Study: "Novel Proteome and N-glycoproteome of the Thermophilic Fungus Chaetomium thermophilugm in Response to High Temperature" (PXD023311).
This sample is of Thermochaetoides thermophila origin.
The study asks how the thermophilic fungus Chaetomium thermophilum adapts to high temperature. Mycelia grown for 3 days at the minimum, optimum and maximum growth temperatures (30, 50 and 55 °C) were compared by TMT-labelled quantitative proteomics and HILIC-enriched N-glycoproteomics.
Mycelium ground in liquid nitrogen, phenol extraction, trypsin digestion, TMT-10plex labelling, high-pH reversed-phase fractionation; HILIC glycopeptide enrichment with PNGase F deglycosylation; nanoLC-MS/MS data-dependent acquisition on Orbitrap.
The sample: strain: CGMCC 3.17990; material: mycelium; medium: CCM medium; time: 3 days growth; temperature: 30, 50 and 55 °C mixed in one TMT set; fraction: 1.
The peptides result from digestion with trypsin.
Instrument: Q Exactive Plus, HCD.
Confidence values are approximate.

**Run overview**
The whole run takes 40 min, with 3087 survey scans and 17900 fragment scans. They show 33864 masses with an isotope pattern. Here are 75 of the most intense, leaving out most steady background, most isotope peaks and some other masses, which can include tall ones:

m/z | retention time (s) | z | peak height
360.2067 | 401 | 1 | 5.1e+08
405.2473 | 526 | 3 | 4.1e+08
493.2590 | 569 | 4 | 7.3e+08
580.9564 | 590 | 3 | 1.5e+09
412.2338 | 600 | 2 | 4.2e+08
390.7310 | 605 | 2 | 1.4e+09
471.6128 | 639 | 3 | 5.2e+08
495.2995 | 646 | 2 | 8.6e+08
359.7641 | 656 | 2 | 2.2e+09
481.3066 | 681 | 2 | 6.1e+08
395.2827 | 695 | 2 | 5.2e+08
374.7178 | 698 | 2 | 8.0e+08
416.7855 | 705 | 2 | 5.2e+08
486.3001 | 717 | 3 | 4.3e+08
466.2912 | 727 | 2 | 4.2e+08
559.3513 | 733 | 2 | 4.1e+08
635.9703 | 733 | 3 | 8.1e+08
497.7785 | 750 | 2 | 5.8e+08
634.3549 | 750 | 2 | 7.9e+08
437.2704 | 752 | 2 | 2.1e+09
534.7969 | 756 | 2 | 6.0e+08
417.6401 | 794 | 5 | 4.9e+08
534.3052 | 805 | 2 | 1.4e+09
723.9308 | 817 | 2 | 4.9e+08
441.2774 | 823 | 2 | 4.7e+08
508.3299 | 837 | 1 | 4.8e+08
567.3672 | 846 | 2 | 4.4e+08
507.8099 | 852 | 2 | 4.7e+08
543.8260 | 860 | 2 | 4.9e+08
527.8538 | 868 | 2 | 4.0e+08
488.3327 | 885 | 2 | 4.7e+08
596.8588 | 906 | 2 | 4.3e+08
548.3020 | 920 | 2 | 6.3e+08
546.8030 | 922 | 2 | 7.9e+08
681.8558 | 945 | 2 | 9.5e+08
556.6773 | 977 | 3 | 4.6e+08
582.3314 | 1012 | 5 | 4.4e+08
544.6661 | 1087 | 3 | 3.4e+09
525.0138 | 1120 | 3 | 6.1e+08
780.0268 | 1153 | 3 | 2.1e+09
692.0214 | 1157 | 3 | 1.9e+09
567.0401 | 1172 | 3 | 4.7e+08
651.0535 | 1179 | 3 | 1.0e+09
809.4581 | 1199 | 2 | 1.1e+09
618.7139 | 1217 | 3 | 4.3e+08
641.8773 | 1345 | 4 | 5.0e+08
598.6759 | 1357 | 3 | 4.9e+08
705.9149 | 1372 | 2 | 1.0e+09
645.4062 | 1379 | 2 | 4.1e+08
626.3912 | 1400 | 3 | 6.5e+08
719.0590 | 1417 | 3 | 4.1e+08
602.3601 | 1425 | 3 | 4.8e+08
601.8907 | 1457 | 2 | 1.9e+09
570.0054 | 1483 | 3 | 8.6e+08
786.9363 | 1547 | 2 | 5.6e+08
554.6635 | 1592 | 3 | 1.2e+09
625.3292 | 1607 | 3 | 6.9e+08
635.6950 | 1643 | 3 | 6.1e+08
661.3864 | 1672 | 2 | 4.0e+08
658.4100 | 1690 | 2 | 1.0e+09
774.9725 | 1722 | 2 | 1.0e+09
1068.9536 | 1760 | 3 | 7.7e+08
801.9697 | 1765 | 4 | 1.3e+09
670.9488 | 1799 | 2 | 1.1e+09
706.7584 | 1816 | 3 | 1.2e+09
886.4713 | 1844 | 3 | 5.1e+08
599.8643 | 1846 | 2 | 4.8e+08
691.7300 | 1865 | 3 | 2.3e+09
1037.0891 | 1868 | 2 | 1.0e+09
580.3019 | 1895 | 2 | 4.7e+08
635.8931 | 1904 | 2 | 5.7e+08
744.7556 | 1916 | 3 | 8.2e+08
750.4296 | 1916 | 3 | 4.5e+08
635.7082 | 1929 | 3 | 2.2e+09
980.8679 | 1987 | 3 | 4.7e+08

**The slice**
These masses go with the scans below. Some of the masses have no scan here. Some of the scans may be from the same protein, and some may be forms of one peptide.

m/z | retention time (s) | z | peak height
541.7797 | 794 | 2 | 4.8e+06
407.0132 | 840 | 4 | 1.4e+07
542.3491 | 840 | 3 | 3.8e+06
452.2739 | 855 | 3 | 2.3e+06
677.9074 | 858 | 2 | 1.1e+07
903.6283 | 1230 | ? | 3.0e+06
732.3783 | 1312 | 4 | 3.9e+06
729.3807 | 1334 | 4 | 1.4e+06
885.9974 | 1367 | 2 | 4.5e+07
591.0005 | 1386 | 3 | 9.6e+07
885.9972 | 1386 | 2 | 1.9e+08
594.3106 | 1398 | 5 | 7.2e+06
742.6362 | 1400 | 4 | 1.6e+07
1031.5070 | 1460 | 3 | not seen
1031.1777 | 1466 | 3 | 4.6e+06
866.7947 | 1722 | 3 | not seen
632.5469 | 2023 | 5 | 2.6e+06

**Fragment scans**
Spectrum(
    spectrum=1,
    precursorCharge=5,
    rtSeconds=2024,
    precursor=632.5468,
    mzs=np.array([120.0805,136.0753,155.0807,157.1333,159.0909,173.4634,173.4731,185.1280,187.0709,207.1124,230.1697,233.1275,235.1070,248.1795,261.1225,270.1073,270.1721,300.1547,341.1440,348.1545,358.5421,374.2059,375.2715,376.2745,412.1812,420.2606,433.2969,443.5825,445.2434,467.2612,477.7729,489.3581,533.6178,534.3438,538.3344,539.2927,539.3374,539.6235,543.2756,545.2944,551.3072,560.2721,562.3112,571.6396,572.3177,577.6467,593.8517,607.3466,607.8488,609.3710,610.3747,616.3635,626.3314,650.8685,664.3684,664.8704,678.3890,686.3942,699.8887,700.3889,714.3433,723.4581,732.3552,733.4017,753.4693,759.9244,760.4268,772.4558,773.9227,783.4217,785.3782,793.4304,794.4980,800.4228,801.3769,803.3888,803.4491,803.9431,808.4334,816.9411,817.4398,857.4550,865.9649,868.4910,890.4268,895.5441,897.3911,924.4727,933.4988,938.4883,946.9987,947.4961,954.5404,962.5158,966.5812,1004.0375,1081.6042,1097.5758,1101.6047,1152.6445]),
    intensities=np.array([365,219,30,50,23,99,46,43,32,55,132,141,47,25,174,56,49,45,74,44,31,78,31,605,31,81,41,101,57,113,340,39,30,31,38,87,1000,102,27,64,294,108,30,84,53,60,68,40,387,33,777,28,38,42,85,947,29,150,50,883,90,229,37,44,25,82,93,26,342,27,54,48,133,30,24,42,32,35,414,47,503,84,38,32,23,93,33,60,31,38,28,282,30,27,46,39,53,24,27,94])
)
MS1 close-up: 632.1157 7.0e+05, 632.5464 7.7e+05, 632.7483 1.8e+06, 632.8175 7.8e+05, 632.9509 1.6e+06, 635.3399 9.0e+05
Fragment assignments: y(1) = 376.27, y(2) = 539.34, y(2)++ = 270.17, y(3) = 610.37, y(4) = 723.46, y(5) = 794.50, y(6) = 895.54, y(7) = 966.58, y(8) = 1081.60, y(9) = 1152.64, b(3)++ = 420.26, b(4) = 954.54, b(4)++ = 477.77, b(5) = 1101.60, b(5)++ = 551.31, b(6)++ = 607.85, b(7)++ = 664.87, b(7)+++ = 443.58, b(8)++ = 700.39, b(8)+++ = 467.26, b(9)++ = 773.92, b(10)++ = 817.44, b(10)+++ = 545.29, b(11)++ = 865.96, b(11)+++ = 577.65, b(12)++ = 947.50, b(13)++ = 1004.04, b(10)-H2O++ = 808.43, b(11)-NH3++ = 857.46, b(12)-H2O++ = 938.49, internal IA-CO = 157.13, internal IA = 185.13, internal AD = 187.07, internal FS-CO = 207.11, internal PY-CO = 233.13, internal FS = 235.11, internal PY = 261.12, internal IAD = 300.15, internal SPY = 348.15, internal PYI = 374.21, internal PYIA = 445.24, internal PYIAD = 560.27, immonium F = 120.08, immonium Y = 136.08, intact tag = 230.17
Top hit: [+229.1629]-HK[+229.1629]DDFLNAFSPYIADATALAYK[+229.1629], 99%
Source protein: CID domain-containing protein (CTHT_0067800, G0SGW4, Chaetomium thermophilum)

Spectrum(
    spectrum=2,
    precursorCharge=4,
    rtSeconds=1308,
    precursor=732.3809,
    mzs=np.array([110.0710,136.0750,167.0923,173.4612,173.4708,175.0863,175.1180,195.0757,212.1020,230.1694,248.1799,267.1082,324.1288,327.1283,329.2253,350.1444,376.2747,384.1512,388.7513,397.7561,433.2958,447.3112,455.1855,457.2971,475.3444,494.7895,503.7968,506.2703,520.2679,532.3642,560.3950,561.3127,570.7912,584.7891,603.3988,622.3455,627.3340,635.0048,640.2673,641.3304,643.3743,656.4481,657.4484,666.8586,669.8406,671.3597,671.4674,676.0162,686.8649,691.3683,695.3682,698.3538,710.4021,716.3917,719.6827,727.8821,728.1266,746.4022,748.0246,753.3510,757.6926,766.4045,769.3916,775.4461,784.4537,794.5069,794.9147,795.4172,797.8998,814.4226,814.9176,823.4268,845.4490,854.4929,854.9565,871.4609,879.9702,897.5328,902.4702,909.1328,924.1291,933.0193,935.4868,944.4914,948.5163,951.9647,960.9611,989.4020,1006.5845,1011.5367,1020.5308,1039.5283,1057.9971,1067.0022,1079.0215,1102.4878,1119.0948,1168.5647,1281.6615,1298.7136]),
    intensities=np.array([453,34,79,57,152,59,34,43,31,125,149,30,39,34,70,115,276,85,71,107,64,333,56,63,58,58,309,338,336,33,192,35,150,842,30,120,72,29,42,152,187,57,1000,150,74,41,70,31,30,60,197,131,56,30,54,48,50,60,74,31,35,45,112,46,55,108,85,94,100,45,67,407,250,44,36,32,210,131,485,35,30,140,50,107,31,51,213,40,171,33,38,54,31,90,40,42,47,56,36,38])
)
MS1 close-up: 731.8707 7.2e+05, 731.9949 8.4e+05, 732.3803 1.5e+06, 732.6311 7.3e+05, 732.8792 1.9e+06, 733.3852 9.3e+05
Fragment assignments: y(1) = 376.27, y(2) = 447.31, y(3) = 560.40, y(4) = 657.45, y(4)++ = 329.23, y(5) = 794.51, y(5)++ = 397.76, y(7) = 1006.58, y(7)++ = 503.80, y(8)++ = 561.31, y(10)++ = 666.86, y(11)++ = 695.37, y(13)++ = 766.40, y(14)++ = 794.91, y(15)++ = 823.43, y(16)++ = 879.97, y(17)++ = 944.49, b(3) = 457.30, b(4) = 643.37, b(5) = 845.45, b(6) = 902.47, b(7) = 1039.53, b(7)++ = 520.27, b(8) = 1168.56, b(8)++ = 584.79, b(9) = 1281.66, b(9)++ = 641.33, b(10)++ = 669.84, b(11)++ = 698.35, b(13)++ = 769.39, b(14)++ = 797.90, b(17)++ = 960.96, b(19)++ = 1067.00, y(7)-H2O++ = 494.79, y(15)-H2O++ = 814.42, y(15)-NH3++ = 814.92, y(16)-NH3++ = 871.46, y(17)-H2O++ = 935.49, b(17)-H2O++ = 951.96, b(19)-H2O++ = 1058.00, a(7) = 1011.54, parent-H2O++++ = 727.88, parent-NH3++++ = 728.13, internal PN = 212.10, internal HE = 267.11, internal GHE = 324.13, internal PND = 327.13, internal PDH = 350.14, internal GPND = 384.15, immonium H = 110.07, intact tag = 230.17, y(14)++ isotope = 795.42
Top hit: [+229.1629]-VGAWW[+15.9949]GHEIGGAAGPNDPDHPIAK[+229.1629], 90%
Source protein: lytic cellulose monooxygenase (C4-dehydrogenating) (CTHT_0000930, G0RYX6, Chaetomium thermophilum)

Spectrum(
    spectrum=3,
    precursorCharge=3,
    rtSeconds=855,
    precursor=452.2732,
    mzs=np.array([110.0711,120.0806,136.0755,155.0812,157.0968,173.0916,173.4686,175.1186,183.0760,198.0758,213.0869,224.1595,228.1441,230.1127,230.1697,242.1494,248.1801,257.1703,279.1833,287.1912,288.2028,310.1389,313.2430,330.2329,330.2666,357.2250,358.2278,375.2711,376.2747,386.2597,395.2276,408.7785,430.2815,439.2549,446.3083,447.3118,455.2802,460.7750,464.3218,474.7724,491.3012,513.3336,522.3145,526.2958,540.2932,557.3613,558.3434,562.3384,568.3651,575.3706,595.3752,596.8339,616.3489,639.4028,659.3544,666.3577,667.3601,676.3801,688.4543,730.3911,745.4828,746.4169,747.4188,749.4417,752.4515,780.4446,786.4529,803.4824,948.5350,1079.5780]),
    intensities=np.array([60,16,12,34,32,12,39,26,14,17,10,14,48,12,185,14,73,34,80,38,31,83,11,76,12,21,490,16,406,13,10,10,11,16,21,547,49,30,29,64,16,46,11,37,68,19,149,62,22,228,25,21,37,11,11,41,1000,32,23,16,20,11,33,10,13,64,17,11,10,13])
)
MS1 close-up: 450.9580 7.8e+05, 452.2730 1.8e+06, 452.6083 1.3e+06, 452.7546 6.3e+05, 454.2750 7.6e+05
Fragment assignments: y(1) = 376.27, y(2) = 447.31, y(2)++ = 224.16, y(3) = 575.37, y(4) = 688.45, y(5) = 803.48, b(1) = 287.19, b(2) = 358.23, b(3) = 455.28, b(5) = 667.36, b(6) = 780.44, y(2)-NH3 = 430.28, y(3)-H2O = 557.36, y(3)-NH3 = 558.34, y(5)-NH3 = 786.45, a(2) = 330.23, a(6) = 752.45, internal PD = 213.09, internal IQ = 242.15, internal PPD = 310.14, intact tag = 230.17
Top hit: [+229.1629]-GAPPDIQAK[+229.1629], 99%
Source protein: CID domain-containing protein (CTHT_0067800, G0SGW4, Chaetomium thermophilum)

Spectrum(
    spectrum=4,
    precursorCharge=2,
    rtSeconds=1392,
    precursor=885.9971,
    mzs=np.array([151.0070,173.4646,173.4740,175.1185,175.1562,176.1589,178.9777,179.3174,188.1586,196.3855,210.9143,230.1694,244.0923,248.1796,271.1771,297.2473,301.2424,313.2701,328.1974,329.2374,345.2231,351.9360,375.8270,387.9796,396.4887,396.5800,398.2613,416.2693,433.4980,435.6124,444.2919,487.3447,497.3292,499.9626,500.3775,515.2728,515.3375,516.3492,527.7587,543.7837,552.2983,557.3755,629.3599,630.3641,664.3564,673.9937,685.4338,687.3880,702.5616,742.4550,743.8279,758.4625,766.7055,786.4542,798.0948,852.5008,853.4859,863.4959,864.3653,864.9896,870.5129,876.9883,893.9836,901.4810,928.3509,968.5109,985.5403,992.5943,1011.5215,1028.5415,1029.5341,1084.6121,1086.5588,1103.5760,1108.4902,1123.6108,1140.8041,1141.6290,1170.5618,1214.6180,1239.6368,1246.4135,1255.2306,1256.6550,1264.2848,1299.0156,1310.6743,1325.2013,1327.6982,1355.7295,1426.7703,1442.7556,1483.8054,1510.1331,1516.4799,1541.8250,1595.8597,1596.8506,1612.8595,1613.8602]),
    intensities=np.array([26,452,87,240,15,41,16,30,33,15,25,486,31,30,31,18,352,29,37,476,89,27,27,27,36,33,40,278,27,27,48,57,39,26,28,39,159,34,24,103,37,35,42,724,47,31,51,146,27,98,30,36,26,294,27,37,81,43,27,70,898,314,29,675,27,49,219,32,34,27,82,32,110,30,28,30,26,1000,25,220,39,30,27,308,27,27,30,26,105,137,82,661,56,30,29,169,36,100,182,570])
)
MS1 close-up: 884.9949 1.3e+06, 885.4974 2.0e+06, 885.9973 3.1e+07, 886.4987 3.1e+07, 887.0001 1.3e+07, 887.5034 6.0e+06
Fragment assignments: y(1) = 175.12, y(3) = 345.22, y(4) = 444.29, y(5) = 557.38, y(6) = 685.43, y(7) = 742.46, y(8) = 870.51, y(9) = 985.54, y(10) = 1084.61, y(11) = 1141.63, y(12) = 1256.66, y(13) = 1355.73, y(14) = 1442.76, b(1) = 329.24, b(2) = 416.27, b(3) = 515.34, b(4) = 630.36, b(5) = 687.39, b(6) = 786.45, b(7) = 901.48, b(8) = 1029.53, b(9) = 1086.56, b(10) = 1214.62, b(11) = 1327.70, b(12) = 1426.77, y(2)-NH3 = 271.18, y(3)-NH3 = 328.20, y(8)-NH3 = 853.49, y(9)-NH3 = 968.51, y(11)-H2O = 1123.61, y(12)-NH3 = 1239.64, b(2)-H2O = 398.26, b(3)-H2O = 497.33, b(8)-H2O = 1011.52, b(11)-NH3 = 1310.67, a(1) = 301.24, a(3) = 487.34, a(6) = 758.46, parent-H2O++ = 876.99, internal DQ = 244.09, intact tag = 230.17
Top hit: [+229.1629]-VSVN[+0.9840]GVDQGQLVGIR, 99%
Source protein: lytic cellulose monooxygenase (C4-dehydrogenating) (CTHT_0000930, G0RYX6, Chaetomium thermophilum)

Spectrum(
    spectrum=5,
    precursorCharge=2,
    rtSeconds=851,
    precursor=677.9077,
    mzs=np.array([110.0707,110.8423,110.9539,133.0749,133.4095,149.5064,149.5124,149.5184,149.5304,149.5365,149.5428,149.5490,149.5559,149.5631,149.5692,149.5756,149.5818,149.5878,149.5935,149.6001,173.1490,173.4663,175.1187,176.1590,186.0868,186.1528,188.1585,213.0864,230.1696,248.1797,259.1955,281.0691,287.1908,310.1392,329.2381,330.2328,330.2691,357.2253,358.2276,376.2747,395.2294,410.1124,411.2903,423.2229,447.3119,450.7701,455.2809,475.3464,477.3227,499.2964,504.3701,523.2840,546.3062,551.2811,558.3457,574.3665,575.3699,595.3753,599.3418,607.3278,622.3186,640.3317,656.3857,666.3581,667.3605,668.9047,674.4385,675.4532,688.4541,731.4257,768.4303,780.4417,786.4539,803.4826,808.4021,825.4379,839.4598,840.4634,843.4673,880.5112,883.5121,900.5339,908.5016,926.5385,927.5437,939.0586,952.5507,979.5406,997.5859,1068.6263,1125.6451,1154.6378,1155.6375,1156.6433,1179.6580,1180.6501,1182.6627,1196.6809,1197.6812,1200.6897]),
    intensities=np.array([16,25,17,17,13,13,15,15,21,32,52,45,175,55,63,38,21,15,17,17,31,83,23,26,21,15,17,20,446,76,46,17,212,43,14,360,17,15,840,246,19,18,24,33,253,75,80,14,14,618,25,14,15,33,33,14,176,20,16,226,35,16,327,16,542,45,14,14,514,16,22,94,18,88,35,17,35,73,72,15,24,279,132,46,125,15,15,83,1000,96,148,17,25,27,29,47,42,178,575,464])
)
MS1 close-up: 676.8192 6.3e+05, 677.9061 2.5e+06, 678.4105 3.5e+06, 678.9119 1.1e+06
Same neutral mass as scan 3, at another charge and at about the same time. Recurring here: scan 3's b(3), b(5), b(6), y(1), y(2), y(3), y(4) and y(5).
Fragment assignments: y(1) = 376.27, y(2) = 447.31, y(3) = 575.37, y(4) = 688.45, y(5) = 803.48, y(6) = 900.53, y(6)++ = 450.77, y(7) = 997.59, y(7)++ = 499.30, y(8) = 1068.63, b(1) = 287.19, b(2) = 358.23, b(3) = 455.28, b(5) = 667.36, b(6) = 780.44, b(7) = 908.50, b(8) = 979.54, y(3)-NH3 = 558.35, y(5)-NH3 = 786.45, y(6)-NH3 = 883.51, a(1) = 259.20, a(2) = 330.23, a(7) = 880.51, parent-H2O++ = 668.90, internal PD = 213.09, internal PPD = 310.14, internal PPDI = 423.22, internal PPDIQ = 551.28, internal PPDIQA = 622.32, intact tag = 230.17
Top hit: [+229.1629]-GAPPDIQAK[+229.1629], 99%
Source protein: CID domain-containing protein (CTHT_0067800, G0SGW4, Chaetomium thermophilum)

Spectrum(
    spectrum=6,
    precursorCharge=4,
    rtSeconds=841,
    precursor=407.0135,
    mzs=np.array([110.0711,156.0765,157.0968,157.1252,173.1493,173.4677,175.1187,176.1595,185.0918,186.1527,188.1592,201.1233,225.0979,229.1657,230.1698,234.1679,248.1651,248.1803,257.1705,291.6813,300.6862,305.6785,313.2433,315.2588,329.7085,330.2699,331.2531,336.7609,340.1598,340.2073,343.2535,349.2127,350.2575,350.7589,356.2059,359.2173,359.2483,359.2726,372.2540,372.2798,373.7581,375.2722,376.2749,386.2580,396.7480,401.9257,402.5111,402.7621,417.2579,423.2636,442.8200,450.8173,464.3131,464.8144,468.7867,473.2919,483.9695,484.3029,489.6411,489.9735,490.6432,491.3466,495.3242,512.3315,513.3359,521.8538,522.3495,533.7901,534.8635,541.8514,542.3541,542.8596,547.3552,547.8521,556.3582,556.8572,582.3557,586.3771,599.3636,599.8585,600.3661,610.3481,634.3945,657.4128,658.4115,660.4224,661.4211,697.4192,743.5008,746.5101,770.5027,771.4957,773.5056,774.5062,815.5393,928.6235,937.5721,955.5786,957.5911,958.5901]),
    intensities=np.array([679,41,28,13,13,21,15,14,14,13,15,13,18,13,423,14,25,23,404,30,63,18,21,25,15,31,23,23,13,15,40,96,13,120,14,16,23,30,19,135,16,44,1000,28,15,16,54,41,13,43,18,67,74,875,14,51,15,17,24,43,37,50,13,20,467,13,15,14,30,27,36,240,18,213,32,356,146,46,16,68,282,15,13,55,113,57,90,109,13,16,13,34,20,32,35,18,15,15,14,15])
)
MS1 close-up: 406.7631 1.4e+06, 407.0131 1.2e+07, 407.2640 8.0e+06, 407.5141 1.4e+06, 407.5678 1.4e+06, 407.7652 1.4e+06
Fragment assignments: y(1) = 376.27, y(2) = 513.34, y(2)++ = 257.17, y(3) = 600.37, y(3)++ = 300.69, y(4) = 697.42, y(4)++ = 349.21, b(1) = 343.25, b(2)++ = 350.76, b(3) = 815.54, b(4) = 928.62, b(4)++ = 464.81, b(6)++ = 556.86, b(7)+++ = 417.26, y(1)-NH3 = 359.25, y(2)-H2O = 495.32, y(3)-H2O = 582.36, y(3)-H2O++ = 291.68, y(4)-H2O++ = 340.21, y(5)-H2O++ = 396.75, b(6)-H2O++ = 547.85, a(1) = 315.26, parent-H2O++++ = 402.51, internal PS-CO = 157.10, internal PS = 185.09, internal SH = 225.10, internal K[+229.1629]D = 473.29, internal K[+229.1629]DL = 586.38, immonium H = 110.07, intact tag = 230.17, parent-H2O++++ isotope = 402.76
Top hit: [+229.1629]-LK[+229.1629]DLPSHK[+229.1629], 99%
Source protein: CID domain-containing protein (CTHT_0067800, G0SGW4, Chaetomium thermophilum)

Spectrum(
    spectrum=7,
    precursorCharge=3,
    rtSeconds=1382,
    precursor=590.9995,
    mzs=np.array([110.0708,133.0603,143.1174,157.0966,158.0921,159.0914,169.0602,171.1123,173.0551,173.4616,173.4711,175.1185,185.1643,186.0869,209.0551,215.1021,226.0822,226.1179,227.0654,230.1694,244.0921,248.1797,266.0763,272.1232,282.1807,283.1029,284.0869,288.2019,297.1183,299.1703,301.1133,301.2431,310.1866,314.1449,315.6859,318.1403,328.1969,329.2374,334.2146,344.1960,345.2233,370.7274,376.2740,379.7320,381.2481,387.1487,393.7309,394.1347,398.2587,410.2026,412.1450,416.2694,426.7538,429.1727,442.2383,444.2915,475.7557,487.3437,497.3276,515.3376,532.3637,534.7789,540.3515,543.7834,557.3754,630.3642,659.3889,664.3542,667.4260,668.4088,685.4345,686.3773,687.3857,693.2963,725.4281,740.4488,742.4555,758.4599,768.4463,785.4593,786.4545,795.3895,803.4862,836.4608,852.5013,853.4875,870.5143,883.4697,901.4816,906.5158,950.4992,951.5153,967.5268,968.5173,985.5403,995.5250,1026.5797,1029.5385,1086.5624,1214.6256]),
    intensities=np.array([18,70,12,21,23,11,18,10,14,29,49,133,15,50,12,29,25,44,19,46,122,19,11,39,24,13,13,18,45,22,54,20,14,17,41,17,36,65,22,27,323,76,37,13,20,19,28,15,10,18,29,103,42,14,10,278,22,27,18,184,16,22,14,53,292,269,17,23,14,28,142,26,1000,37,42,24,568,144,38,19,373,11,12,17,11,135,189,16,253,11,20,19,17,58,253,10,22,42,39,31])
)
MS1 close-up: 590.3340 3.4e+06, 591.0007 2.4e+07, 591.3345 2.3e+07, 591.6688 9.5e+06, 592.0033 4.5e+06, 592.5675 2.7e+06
The same neutral mass as scan 4, at another charge and at about the same time. Shared peaks include that scan's y(1), y(3), y(4), y(5), y(6), y(7), y(8) and y(9).
Fragment assignments: y(1) = 175.12, y(2) = 288.20, y(3) = 345.22, y(4) = 444.29, y(5) = 557.38, y(6) = 685.43, y(7) = 742.46, y(8) = 870.51, y(9) = 985.54, b(1) = 329.24, b(2) = 416.27, b(3) = 515.34, b(4) = 630.36, b(5) = 687.39, b(6) = 786.45, b(7) = 901.48, b(8) = 1029.54, b(9) = 1086.56, b(10) = 1214.63, y(1)-NH3 = 158.09, y(3)-NH3 = 328.20, y(5)-NH3 = 540.35, y(6)-NH3 = 668.41, y(7)-NH3 = 725.43, y(8)-NH3 = 853.49, y(9)-H2O = 967.53, y(9)-NH3 = 968.52, b(2)-H2O = 398.26, b(3)-H2O = 497.33, b(6)-H2O = 768.45, b(7)-H2O = 883.47, a(1) = 301.24, a(3) = 487.34, a(5) = 659.39, a(6) = 758.46, internal GI-CO = 143.12, internal GV = 157.10, internal GI = 171.11, internal N[+0.9840]G = 173.06, internal QG = 186.09, internal VN[+0.9840] = 215.10, internal DQ = 244.09, internal VN[+0.9840]G = 272.12, internal GQL = 299.17, internal DQG = 301.11, internal QGQ = 314.14, internal N[+0.9840]GVD = 387.15, internal DQGQ = 429.17, intact tag = 230.17
Top hit: [+229.1629]-VSVN[+0.9840]GVDQGQLVGIR, 99%
Source protein: lytic cellulose monooxygenase (C4-dehydrogenating) (CTHT_0000930, G0RYX6, Chaetomium thermophilum)

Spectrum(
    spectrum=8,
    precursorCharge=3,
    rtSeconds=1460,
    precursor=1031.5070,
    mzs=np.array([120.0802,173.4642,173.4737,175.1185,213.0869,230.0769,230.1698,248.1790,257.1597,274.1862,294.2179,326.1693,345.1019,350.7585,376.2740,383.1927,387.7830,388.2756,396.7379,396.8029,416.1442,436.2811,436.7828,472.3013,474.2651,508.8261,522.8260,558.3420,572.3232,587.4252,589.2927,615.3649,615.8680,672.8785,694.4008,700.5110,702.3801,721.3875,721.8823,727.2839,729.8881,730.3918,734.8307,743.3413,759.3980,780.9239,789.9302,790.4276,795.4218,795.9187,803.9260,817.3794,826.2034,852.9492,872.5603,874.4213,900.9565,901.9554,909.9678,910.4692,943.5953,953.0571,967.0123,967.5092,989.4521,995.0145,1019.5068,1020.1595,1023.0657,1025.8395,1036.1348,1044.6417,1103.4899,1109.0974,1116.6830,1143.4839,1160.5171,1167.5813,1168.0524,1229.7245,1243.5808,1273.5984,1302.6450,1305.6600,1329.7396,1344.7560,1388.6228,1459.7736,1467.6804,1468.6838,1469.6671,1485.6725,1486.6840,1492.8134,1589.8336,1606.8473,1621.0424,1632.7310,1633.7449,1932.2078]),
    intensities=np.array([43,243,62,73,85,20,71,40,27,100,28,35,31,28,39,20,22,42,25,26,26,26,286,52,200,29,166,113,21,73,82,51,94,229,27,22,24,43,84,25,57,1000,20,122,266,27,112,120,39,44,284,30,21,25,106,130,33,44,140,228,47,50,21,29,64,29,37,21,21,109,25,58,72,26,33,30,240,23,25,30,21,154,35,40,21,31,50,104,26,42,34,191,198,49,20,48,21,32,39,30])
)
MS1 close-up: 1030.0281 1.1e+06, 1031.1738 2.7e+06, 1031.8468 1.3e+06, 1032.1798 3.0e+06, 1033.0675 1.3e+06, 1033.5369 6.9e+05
Fragment assignments: y(1) = 175.12, y(2) = 274.19, y(4) = 474.27, y(5) = 589.29, y(6) = 702.38, y(7) = 759.40, y(8) = 874.42, y(9) = 989.45, y(10) = 1103.49, y(11) = 1160.52, y(12) = 1273.60, y(13) = 1388.62, y(14) = 1485.67, y(14)++ = 743.34, y(15) = 1632.73, b(1) = 587.43, b(1)++ = 294.22, b(2) = 700.51, b(2)++ = 350.76, b(4) = 872.56, b(4)++ = 436.78, b(5) = 943.60, b(5)++ = 472.30, b(6) = 1044.64, b(6)++ = 522.83, b(7)++ = 558.34, b(8) = 1229.72, b(8)++ = 615.36, b(9) = 1344.76, b(9)++ = 672.88, b(10) = 1459.77, b(10)++ = 730.39, b(11) = 1606.85, b(11)++ = 803.93, b(13)++ = 909.97, b(15)++ = 995.01, y(2)-NH3 = 257.16, y(11)-NH3 = 1143.48, y(14)-H2O = 1467.68, y(14)-NH3++ = 734.83, b(10)-H2O++ = 721.39, b(10)-NH3++ = 721.88, b(11)-NH3 = 1589.83, b(13)-H2O++ = 900.96, internal PD = 213.09, internal ND = 230.08, internal PDL = 326.17, internal NDD = 345.10, internal PDLG = 383.19, immonium F = 120.08, intact tag = 230.17, b(8)++ isotope = 615.87, b(13)++ isotope = 910.47, y(14)-H2O isotope = 1468.68, y(14) isotope = 1486.68, y(15) isotope = 1633.74
Top hit: [+229.1629]-K[+229.1629]IGDATANDDFPDLGNDDGIDAEVR isolated at M+1, 99%
Source protein: CID domain-containing protein (CTHT_0067800, G0SGW4, Chaetomium thermophilum)

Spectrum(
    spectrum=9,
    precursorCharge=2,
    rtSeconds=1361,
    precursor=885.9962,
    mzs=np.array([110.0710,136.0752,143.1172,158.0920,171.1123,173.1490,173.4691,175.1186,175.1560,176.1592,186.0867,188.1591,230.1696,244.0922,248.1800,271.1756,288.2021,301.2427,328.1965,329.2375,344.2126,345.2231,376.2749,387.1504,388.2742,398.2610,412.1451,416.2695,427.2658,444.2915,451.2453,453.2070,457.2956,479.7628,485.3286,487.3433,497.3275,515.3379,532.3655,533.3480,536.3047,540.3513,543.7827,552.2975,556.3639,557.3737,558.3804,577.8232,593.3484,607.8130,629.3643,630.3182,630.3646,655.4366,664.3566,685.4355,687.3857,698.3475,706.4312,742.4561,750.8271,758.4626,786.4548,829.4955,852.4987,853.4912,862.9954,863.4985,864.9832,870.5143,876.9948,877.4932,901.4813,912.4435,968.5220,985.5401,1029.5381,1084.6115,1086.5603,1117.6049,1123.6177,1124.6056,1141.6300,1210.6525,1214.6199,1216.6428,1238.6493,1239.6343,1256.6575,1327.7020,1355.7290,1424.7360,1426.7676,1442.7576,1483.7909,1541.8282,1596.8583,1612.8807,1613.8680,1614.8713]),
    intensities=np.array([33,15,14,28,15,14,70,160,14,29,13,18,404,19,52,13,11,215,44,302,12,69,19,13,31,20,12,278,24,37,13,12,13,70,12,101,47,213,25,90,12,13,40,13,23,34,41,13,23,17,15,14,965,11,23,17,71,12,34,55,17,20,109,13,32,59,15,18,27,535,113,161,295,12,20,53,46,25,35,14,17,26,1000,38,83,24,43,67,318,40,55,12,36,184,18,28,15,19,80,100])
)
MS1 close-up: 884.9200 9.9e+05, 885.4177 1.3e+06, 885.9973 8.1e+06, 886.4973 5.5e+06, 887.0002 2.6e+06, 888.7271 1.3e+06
Same neutral mass as scan 7, in a different charge state and at about the same time. Recurring here: that scan's y(2), y(3), y(4), y(5), y(6), y(7), y(8) and y(9).
Fragment assignments: y(1) = 175.12, y(2) = 288.20, y(3) = 345.22, y(4) = 444.29, y(5) = 557.37, y(6) = 685.44, y(7) = 742.46, y(8) = 870.51, y(9) = 985.54, y(10) = 1084.61, y(11) = 1141.63, y(12) = 1256.66, y(13) = 1355.73, y(14) = 1442.76, b(1) = 329.24, b(2) = 416.27, b(3) = 515.34, b(4) = 630.36, b(5) = 687.39, b(6) = 786.45, b(7) = 901.48, b(8) = 1029.54, b(9) = 1086.56, b(10) = 1214.62, b(11) = 1327.70, b(12) = 1426.77, b(13) = 1483.79, y(1)-NH3 = 158.09, y(2)-NH3 = 271.18, y(3)-NH3 = 328.20, y(4)-NH3 = 427.27, y(5)-NH3 = 540.35, y(8)-NH3 = 853.49, y(9)-NH3 = 968.52, y(11)-H2O = 1123.62, y(11)-NH3 = 1124.61, y(12)-H2O = 1238.65, y(12)-NH3 = 1239.63, y(14)-H2O = 1424.74, b(2)-H2O = 398.26, b(3)-H2O = 497.33, a(1) = 301.24, a(2) = 388.27, a(3) = 487.34, a(6) = 758.46, parent-H2O++ = 876.99, internal GI-CO = 143.12, internal GI = 171.11, internal QG = 186.09, internal DQ = 244.09, internal N[+0.9840]GVD = 387.15, intact tag = 230.17, parent-H2O++ isotope = 877.49
Top hit: [+229.1629]-VSVN[+0.9840]GVDQGQLVGIR, 99%
Source protein: lytic cellulose monooxygenase (C4-dehydrogenating) (CTHT_0000930, G0RYX6, Chaetomium thermophilum)

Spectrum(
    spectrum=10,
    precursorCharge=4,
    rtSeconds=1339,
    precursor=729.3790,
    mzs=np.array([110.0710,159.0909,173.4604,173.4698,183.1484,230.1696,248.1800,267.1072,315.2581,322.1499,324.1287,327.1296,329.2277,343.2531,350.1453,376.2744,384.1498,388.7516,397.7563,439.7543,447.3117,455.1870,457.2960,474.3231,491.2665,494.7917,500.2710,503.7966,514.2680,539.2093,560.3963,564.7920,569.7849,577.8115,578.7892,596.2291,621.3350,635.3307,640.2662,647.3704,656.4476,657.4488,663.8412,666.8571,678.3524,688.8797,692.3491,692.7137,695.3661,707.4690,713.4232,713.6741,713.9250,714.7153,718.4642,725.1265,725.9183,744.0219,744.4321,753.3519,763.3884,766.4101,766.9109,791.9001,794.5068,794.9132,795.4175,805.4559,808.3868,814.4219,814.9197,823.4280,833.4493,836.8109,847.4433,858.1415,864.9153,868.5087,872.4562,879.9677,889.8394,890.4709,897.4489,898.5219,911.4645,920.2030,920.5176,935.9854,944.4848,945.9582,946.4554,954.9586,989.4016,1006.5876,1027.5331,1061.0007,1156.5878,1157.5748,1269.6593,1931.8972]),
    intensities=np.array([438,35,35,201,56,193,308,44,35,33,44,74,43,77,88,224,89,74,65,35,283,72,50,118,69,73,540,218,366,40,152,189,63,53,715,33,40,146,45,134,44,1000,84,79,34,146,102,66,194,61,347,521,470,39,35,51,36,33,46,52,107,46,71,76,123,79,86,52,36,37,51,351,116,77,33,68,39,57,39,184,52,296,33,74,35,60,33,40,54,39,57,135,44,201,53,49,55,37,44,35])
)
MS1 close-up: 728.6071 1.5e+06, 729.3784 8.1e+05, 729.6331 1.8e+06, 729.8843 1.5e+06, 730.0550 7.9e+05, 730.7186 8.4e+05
Relative to scan 2, this peptide measures about 12.01 Da lighter. The peaks in common include that scan's y(7)++, y(10)++, y(11)++, y(13)++, y(14)++, y(15)++, y(16)++ and y(17)++. Moved by the same mass, divided by the ion's charge: scan 2's b(5) to 833.45, b(6) to 890.47, b(7) to 1027.53, b(7)++ to 514.27, b(8)++ to 578.79.
Fragment assignments: y(1) = 376.27, y(2) = 447.31, y(3) = 560.40, y(4) = 657.45, y(4)++ = 329.23, y(5) = 794.51, y(5)++ = 397.76, y(7) = 1006.59, y(7)++ = 503.80, y(10)++ = 666.86, y(11)++ = 695.37, y(13)++ = 766.41, y(14)++ = 794.91, y(15)++ = 823.43, y(16)++ = 879.97, y(17)++ = 944.48, b(3) = 457.30, b(4) = 647.37, b(5) = 833.45, b(6) = 890.47, b(7) = 1027.53, b(7)++ = 514.27, b(8)++ = 578.79, b(9) = 1269.66, b(9)++ = 635.33, b(10)++ = 663.84, b(11)++ = 692.35, b(13)++ = 763.39, b(14)++ = 791.90, b(16)++ = 897.45, b(17)++ = 954.96, b(19)++ = 1061.00, b(20)+++ = 753.35, y(7)-H2O++ = 494.79, y(15)-H2O++ = 814.42, y(15)-NH3++ = 814.92, b(6)-H2O = 872.46, b(8)-H2O++ = 569.78, b(17)-H2O++ = 945.96, b(17)-NH3++ = 946.46, a(5) = 805.46, parent-NH3++++ = 725.13, internal HE = 267.11, internal GHE = 324.13, internal PND = 327.13, internal PDH = 350.15, internal GPND = 384.15, internal PNDPD = 539.21, immonium H = 110.07, immonium W = 159.09, intact tag = 230.17, y(13)++ isotope = 766.91, y(14)++ isotope = 795.42
Top hit: [+229.1629]-VGAW[+3.9949]WGHEIGGAAGPNDPDHPIAK[+229.1629], 90%
Source protein: lytic cellulose monooxygenase (C4-dehydrogenating) (CTHT_0000930, G0RYX6, Chaetomium thermophilum)

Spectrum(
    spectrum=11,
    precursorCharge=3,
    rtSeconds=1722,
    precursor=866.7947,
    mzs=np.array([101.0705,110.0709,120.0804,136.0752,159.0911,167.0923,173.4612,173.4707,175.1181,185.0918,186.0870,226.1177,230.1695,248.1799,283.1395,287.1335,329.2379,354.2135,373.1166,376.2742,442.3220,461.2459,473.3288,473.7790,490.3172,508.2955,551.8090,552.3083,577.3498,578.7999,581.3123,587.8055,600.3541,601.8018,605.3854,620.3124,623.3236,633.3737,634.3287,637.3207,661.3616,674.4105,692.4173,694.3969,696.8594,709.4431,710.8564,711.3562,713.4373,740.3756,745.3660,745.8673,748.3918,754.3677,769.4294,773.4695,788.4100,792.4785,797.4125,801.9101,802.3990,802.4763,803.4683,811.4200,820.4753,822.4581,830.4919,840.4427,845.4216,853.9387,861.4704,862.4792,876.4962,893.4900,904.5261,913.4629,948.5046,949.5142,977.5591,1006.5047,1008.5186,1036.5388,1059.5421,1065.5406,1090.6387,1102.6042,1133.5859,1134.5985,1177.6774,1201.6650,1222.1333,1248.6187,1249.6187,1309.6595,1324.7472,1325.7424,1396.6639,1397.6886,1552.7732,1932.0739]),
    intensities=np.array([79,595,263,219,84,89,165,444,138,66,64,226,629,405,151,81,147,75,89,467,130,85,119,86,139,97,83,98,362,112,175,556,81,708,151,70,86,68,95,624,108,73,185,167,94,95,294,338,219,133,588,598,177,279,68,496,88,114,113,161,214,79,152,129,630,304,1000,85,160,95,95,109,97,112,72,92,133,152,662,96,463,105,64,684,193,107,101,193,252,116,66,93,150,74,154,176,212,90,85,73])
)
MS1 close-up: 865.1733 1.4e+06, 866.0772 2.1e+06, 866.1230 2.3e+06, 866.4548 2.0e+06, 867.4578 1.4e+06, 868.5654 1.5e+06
Fragment assignments: y(1) = 376.27, y(2) = 490.32, y(3) = 577.35, y(5) = 773.47, y(6) = 830.49, y(7) = 977.56, y(8) = 1090.64, y(9) = 1177.68, y(10) = 1324.75, b(3) = 581.31, b(4) = 694.40, b(5) = 822.46, b(6) = 893.49, b(7) = 1008.52, b(8) = 1065.54, b(9)++ = 601.80, b(10)++ = 637.32, b(11)++ = 710.86, b(12)++ = 754.37, b(12)-H2O++ = 745.37, b(13)-H2O++ = 801.91, b(13)-NH3++ = 802.40, immonium Q = 101.07, immonium H = 110.07, immonium F = 120.08, immonium Y = 136.08, intact tag = 230.17, b(11)++ isotope = 711.36, b(12)-H2O++ isotope = 745.87, y(10) isotope = 1325.74
Top hit: [+229.1629]-SYTIQADGHAFSLFGPVSNK[+229.1629] isolated at M+1, 99%
Source protein: aldehyde dehydrogenase (NAD(+)) (CTHT_0001500, G0RZ29, Chaetomium thermophilum)

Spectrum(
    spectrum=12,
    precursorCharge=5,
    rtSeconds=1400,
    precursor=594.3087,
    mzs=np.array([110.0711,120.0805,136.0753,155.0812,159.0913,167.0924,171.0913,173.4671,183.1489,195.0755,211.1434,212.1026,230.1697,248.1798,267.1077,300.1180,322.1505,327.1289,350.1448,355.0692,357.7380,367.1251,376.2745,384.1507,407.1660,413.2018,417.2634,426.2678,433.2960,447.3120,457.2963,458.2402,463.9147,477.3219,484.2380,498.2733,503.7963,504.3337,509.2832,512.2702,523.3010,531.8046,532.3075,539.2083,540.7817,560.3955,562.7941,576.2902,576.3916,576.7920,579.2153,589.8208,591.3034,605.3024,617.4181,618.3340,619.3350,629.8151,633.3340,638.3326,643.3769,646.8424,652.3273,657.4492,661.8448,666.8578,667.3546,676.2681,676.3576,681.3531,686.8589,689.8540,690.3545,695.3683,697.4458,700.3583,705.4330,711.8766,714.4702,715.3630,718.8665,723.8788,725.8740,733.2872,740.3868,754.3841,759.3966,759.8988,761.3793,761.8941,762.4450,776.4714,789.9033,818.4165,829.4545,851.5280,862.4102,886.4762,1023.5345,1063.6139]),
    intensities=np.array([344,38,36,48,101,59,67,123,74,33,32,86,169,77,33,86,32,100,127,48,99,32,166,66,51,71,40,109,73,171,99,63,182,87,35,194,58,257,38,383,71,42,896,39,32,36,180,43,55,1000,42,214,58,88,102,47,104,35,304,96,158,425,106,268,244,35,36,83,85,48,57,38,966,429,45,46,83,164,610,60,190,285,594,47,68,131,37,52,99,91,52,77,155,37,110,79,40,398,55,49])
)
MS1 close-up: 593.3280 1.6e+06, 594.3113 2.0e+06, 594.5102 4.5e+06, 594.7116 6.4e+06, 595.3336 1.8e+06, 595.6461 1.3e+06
Fragment assignments: no assignments
Top hit: no confident match

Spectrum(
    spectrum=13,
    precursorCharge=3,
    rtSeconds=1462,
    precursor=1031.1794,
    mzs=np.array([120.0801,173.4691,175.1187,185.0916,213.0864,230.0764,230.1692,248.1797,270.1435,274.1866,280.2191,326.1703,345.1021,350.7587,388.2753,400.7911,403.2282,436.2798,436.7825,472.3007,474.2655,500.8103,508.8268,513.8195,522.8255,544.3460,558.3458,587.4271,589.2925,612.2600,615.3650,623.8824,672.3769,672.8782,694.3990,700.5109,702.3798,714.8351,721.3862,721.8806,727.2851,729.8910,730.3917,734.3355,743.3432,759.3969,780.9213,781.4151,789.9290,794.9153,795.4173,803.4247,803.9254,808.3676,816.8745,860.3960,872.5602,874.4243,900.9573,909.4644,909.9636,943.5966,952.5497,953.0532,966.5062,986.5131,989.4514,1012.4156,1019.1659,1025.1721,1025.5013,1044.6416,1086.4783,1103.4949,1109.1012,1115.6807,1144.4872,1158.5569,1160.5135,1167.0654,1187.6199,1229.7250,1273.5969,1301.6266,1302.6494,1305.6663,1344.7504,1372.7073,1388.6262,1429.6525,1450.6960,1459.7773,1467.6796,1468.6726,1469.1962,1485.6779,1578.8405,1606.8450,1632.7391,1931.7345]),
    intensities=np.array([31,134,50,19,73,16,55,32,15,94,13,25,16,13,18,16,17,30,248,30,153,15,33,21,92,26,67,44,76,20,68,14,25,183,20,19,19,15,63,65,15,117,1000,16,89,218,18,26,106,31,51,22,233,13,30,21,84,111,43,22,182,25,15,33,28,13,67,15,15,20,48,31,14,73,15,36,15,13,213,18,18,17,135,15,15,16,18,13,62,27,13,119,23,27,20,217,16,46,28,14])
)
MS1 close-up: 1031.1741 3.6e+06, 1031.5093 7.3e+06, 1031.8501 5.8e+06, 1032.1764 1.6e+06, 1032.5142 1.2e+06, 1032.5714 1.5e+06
Fragment assignments: y(1) = 175.12, y(2) = 274.19, y(3) = 403.23, y(4) = 474.27, y(5) = 589.29, y(6) = 702.38, y(7) = 759.40, y(8) = 874.42, y(9) = 989.45, y(10) = 1103.49, y(11) = 1160.51, y(12) = 1273.60, y(13) = 1388.63, y(14) = 1485.68, y(14)++ = 743.34, y(15) = 1632.74, y(15)++ = 816.87, b(1) = 587.43, b(2) = 700.51, b(2)++ = 350.76, b(4) = 872.56, b(4)++ = 436.78, b(5) = 943.60, b(5)++ = 472.30, b(6) = 1044.64, b(6)++ = 522.83, b(7) = 1115.68, b(7)++ = 558.35, b(8) = 1229.73, b(8)++ = 615.37, b(9) = 1344.75, b(9)++ = 672.88, b(10) = 1459.78, b(10)++ = 730.39, b(11) = 1606.85, b(11)++ = 803.93, b(13)++ = 909.96, b(14)++ = 966.51, b(18)++ = 1167.07, y(14)-H2O = 1467.68, y(14)-H2O++ = 734.34, y(15)-NH3++ = 808.37, b(6)-H2O++ = 513.82, b(10)-H2O++ = 721.39, b(10)-NH3++ = 721.88, b(11)-H2O++ = 794.92, b(11)-NH3++ = 795.42, b(13)-H2O++ = 900.96, b(15)-NH3++ = 986.51, b(18)-NH3++ = 1158.56, b(24)-NH3++ = 1450.70, a(11) = 1578.84, parent-H2O+++ = 1025.17, parent-NH3+++ = 1025.50, internal PD-CO = 185.09, internal PD = 213.09, internal ND = 230.08, internal PDL = 326.17, internal NDD = 345.10, internal PDLGND = 612.26, immonium F = 120.08, intact tag = 230.17, y(14)-H2O isotope = 1468.67
Top hit: [+229.1629]-K[+229.1629]IGDATANDDFPDLGNDDGIDAEVR, 99%
Source protein: CID domain-containing protein (CTHT_0067800, G0SGW4, Chaetomium thermophilum)

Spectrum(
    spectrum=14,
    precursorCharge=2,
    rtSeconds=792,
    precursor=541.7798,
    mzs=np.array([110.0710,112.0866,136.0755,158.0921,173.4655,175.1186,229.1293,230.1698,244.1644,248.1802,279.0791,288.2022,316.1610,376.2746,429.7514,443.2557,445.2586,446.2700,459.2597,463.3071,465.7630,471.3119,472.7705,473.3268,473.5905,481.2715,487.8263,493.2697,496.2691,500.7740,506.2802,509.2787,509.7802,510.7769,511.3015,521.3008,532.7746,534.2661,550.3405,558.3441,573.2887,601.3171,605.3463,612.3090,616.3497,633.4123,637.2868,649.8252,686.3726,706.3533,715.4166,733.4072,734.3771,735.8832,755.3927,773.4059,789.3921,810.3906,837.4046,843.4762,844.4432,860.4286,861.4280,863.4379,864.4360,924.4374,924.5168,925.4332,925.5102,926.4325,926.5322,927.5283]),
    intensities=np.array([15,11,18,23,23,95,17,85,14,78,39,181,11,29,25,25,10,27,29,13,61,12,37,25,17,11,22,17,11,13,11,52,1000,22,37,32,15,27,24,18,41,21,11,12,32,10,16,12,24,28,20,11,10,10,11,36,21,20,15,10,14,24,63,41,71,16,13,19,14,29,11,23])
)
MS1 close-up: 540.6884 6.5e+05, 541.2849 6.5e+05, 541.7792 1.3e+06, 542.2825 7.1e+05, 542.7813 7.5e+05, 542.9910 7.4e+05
Fragment assignments: y(1) = 175.12, y(4) = 446.27, y(6) = 706.35, b(3) = 637.29, b(5) = 837.40, y(1)-NH3 = 158.09, y(2)-NH3 = 229.13, y(3)-NH3 = 316.16, b(3)-CH4SO = 573.29, b(4)-CH4SO = 686.37, b(5)-CH4SO = 773.41, b(6)-CH4SO = 844.44, parent-CH4SO++ = 509.78, parent-H2O++ = 532.77, immonium R-NH3 = 112.09, intact tag = 230.17
Top hit: [+229.1629]-M[+15.9949]MELSAR, 85%
Source protein: CID domain-containing protein (CTHT_0067800, G0SGW4, Chaetomium thermophilum)

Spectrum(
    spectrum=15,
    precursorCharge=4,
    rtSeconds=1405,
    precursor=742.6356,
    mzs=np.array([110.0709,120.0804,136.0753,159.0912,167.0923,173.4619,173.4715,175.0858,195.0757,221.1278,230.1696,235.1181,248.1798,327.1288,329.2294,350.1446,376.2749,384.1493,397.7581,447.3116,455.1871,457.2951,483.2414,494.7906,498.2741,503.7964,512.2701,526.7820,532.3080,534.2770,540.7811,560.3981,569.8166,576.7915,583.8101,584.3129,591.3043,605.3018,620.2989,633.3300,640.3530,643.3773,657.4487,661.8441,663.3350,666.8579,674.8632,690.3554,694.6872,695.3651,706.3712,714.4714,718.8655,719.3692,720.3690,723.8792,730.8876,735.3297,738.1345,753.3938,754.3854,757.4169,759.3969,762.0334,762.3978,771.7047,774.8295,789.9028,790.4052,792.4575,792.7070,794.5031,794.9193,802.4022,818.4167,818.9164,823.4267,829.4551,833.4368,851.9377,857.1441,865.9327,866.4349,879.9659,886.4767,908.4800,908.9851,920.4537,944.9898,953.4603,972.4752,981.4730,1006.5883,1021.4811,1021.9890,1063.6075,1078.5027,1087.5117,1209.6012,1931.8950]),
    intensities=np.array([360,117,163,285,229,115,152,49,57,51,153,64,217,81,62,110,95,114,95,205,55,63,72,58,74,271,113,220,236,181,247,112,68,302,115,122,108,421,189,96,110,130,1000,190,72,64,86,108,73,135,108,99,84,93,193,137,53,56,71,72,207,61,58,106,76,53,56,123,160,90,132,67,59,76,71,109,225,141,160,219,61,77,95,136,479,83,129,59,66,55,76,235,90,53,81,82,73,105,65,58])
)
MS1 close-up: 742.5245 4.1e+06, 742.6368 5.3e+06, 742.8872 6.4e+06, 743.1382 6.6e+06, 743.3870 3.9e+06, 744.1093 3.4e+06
Against scan 2, the neutral mass is about 41.02 Da heavier. Shared peaks include that scan's y(5)++, y(7), y(7)++, y(10)++, y(11)++, y(14)++, y(15)++ and y(16)++. Shifted by that mass, divided by the ion's charge: scan 2's b(5) to 886.48 (b(6) here), b(7)++ to 540.78, b(8) to 1209.60, b(8)++ to 605.30, b(9)++ to 661.84.
Fragment assignments: y(1) = 376.27, y(2) = 447.31, y(3) = 560.40, y(4) = 657.45, y(4)++ = 329.23, y(5) = 794.50, y(5)++ = 397.76, y(7) = 1006.59, y(7)++ = 503.80, y(10)++ = 666.86, y(11)++ = 695.37, y(12)++ = 730.89, y(14)++ = 794.92, y(15)++ = 823.43, y(16)++ = 879.97, y(18)+++ = 694.69, b(3) = 457.30, b(4) = 643.38, b(5) = 829.46, b(6) = 886.48, b(7)++ = 540.78, b(8) = 1209.60, b(8)++ = 605.30, b(9)++ = 661.84, b(10)++ = 690.36, b(11)++ = 718.87, b(12)++ = 754.39, b(13)++ = 789.90, b(14)++ = 818.42, b(17)++ = 981.47, b(19)++ = 1087.51, y(7)-H2O++ = 494.79, b(17)-H2O++ = 972.48, b(18)-NH3++ = 1021.48, b(19)-H2O++ = 1078.50, parent-H2O++++ = 738.13, internal HP = 235.12, internal PND = 327.13, internal PDH = 350.14, internal GPND = 384.15, immonium H = 110.07, immonium W = 159.09, intact tag = 230.17, b(11)++ isotope = 719.37, b(13)++ isotope = 790.41, b(14)++ isotope = 818.92, b(18)-NH3++ isotope = 1021.99
Top hit: [+229.1629]-VGAWWGH[+57.0215]EIGGAAGPNDPDHPIAK[+229.1629], 60%; [+229.1629]-VGAWWGHE[+57.0215]IGGAAGPNDPDHPIAK[+229.1629], 10%
Source protein: lytic cellulose monooxygenase (C4-dehydrogenating) (CTHT_0000930, G0RYX6, Chaetomium thermophilum), if the peptide is right

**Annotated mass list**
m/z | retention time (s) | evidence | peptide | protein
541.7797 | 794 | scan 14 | [+229.1629]-M[+15.9949]MELSAR | CID domain-containing protein (G0SGW4)
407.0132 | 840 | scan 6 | [+229.1629]-LK[+229.1629]DLPSHK[+229.1629] | CID domain-containing protein (G0SGW4)
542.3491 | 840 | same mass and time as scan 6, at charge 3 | [+229.1629]-LK[+229.1629]DLPSHK[+229.1629] | CID domain-containing protein (G0SGW4)
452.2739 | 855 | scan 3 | [+229.1629]-GAPPDIQAK[+229.1629] | CID domain-containing protein (G0SGW4)
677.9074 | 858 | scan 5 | [+229.1629]-GAPPDIQAK[+229.1629] | CID domain-containing protein (G0SGW4)
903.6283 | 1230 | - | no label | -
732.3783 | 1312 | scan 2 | [+229.1629]-VGAWW[+15.9949]GHEIGGAAGPNDPDHPIAK[+229.1629] | lytic cellulose monooxygenase (C4-dehydrogenating) (G0RYX6)
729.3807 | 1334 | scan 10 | [+229.1629]-VGAW[+3.9949]WGHEIGGAAGPNDPDHPIAK[+229.1629] | lytic cellulose monooxygenase (C4-dehydrogenating) (G0RYX6)
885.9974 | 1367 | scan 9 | [+229.1629]-VSVN[+0.9840]GVDQGQLVGIR | lytic cellulose monooxygenase (C4-dehydrogenating) (G0RYX6)
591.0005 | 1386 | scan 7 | [+229.1629]-VSVN[+0.9840]GVDQGQLVGIR | lytic cellulose monooxygenase (C4-dehydrogenating) (G0RYX6)
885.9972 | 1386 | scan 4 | [+229.1629]-VSVN[+0.9840]GVDQGQLVGIR | lytic cellulose monooxygenase (C4-dehydrogenating) (G0RYX6)
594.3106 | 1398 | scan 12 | no label | -
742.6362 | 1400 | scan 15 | [+229.1629]-VGAWWGH[+57.0215]EIGGAAGPNDPDHPIAK[+229.1629] (uncertain) | lytic cellulose monooxygenase (C4-dehydrogenating) (G0RYX6), if the peptide is right
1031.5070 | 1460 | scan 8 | [+229.1629]-K[+229.1629]IGDATANDDFPDLGNDDGIDAEVR isolated at M+1 | CID domain-containing protein (G0SGW4)
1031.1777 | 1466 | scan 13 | [+229.1629]-K[+229.1629]IGDATANDDFPDLGNDDGIDAEVR | CID domain-containing protein (G0SGW4)
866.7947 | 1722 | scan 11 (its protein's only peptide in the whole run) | [+229.1629]-SYTIQADGHAFSLFGPVSNK[+229.1629] isolated at M+1 | aldehyde dehydrogenase (NAD(+)) (G0RZ29) (rests on one peptide)
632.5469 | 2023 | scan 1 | [+229.1629]-HK[+229.1629]DDFLNAFSPYIADATALAYK[+229.1629] | CID domain-containing protein (G0SGW4)

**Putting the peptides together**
- Scans 1, 3, 5, 6, 8, 13 and 14: 5 peptides of CID domain-containing protein (CTHT_0067800, G0SGW4, Chaetomium thermophilum). These scans cover residues 47-54, 73-103, 251-257 and 389-413 of its 425 residues.
- Scans 2, 4, 7, 9 and 10: 2 peptides of lytic cellulose monooxygenase (C4-dehydrogenating) (CTHT_0000930, G0RYX6, Chaetomium thermophilum). These scans cover residues 22-36 and 74-97 of its 309 residues. Scan 15 may belong here too.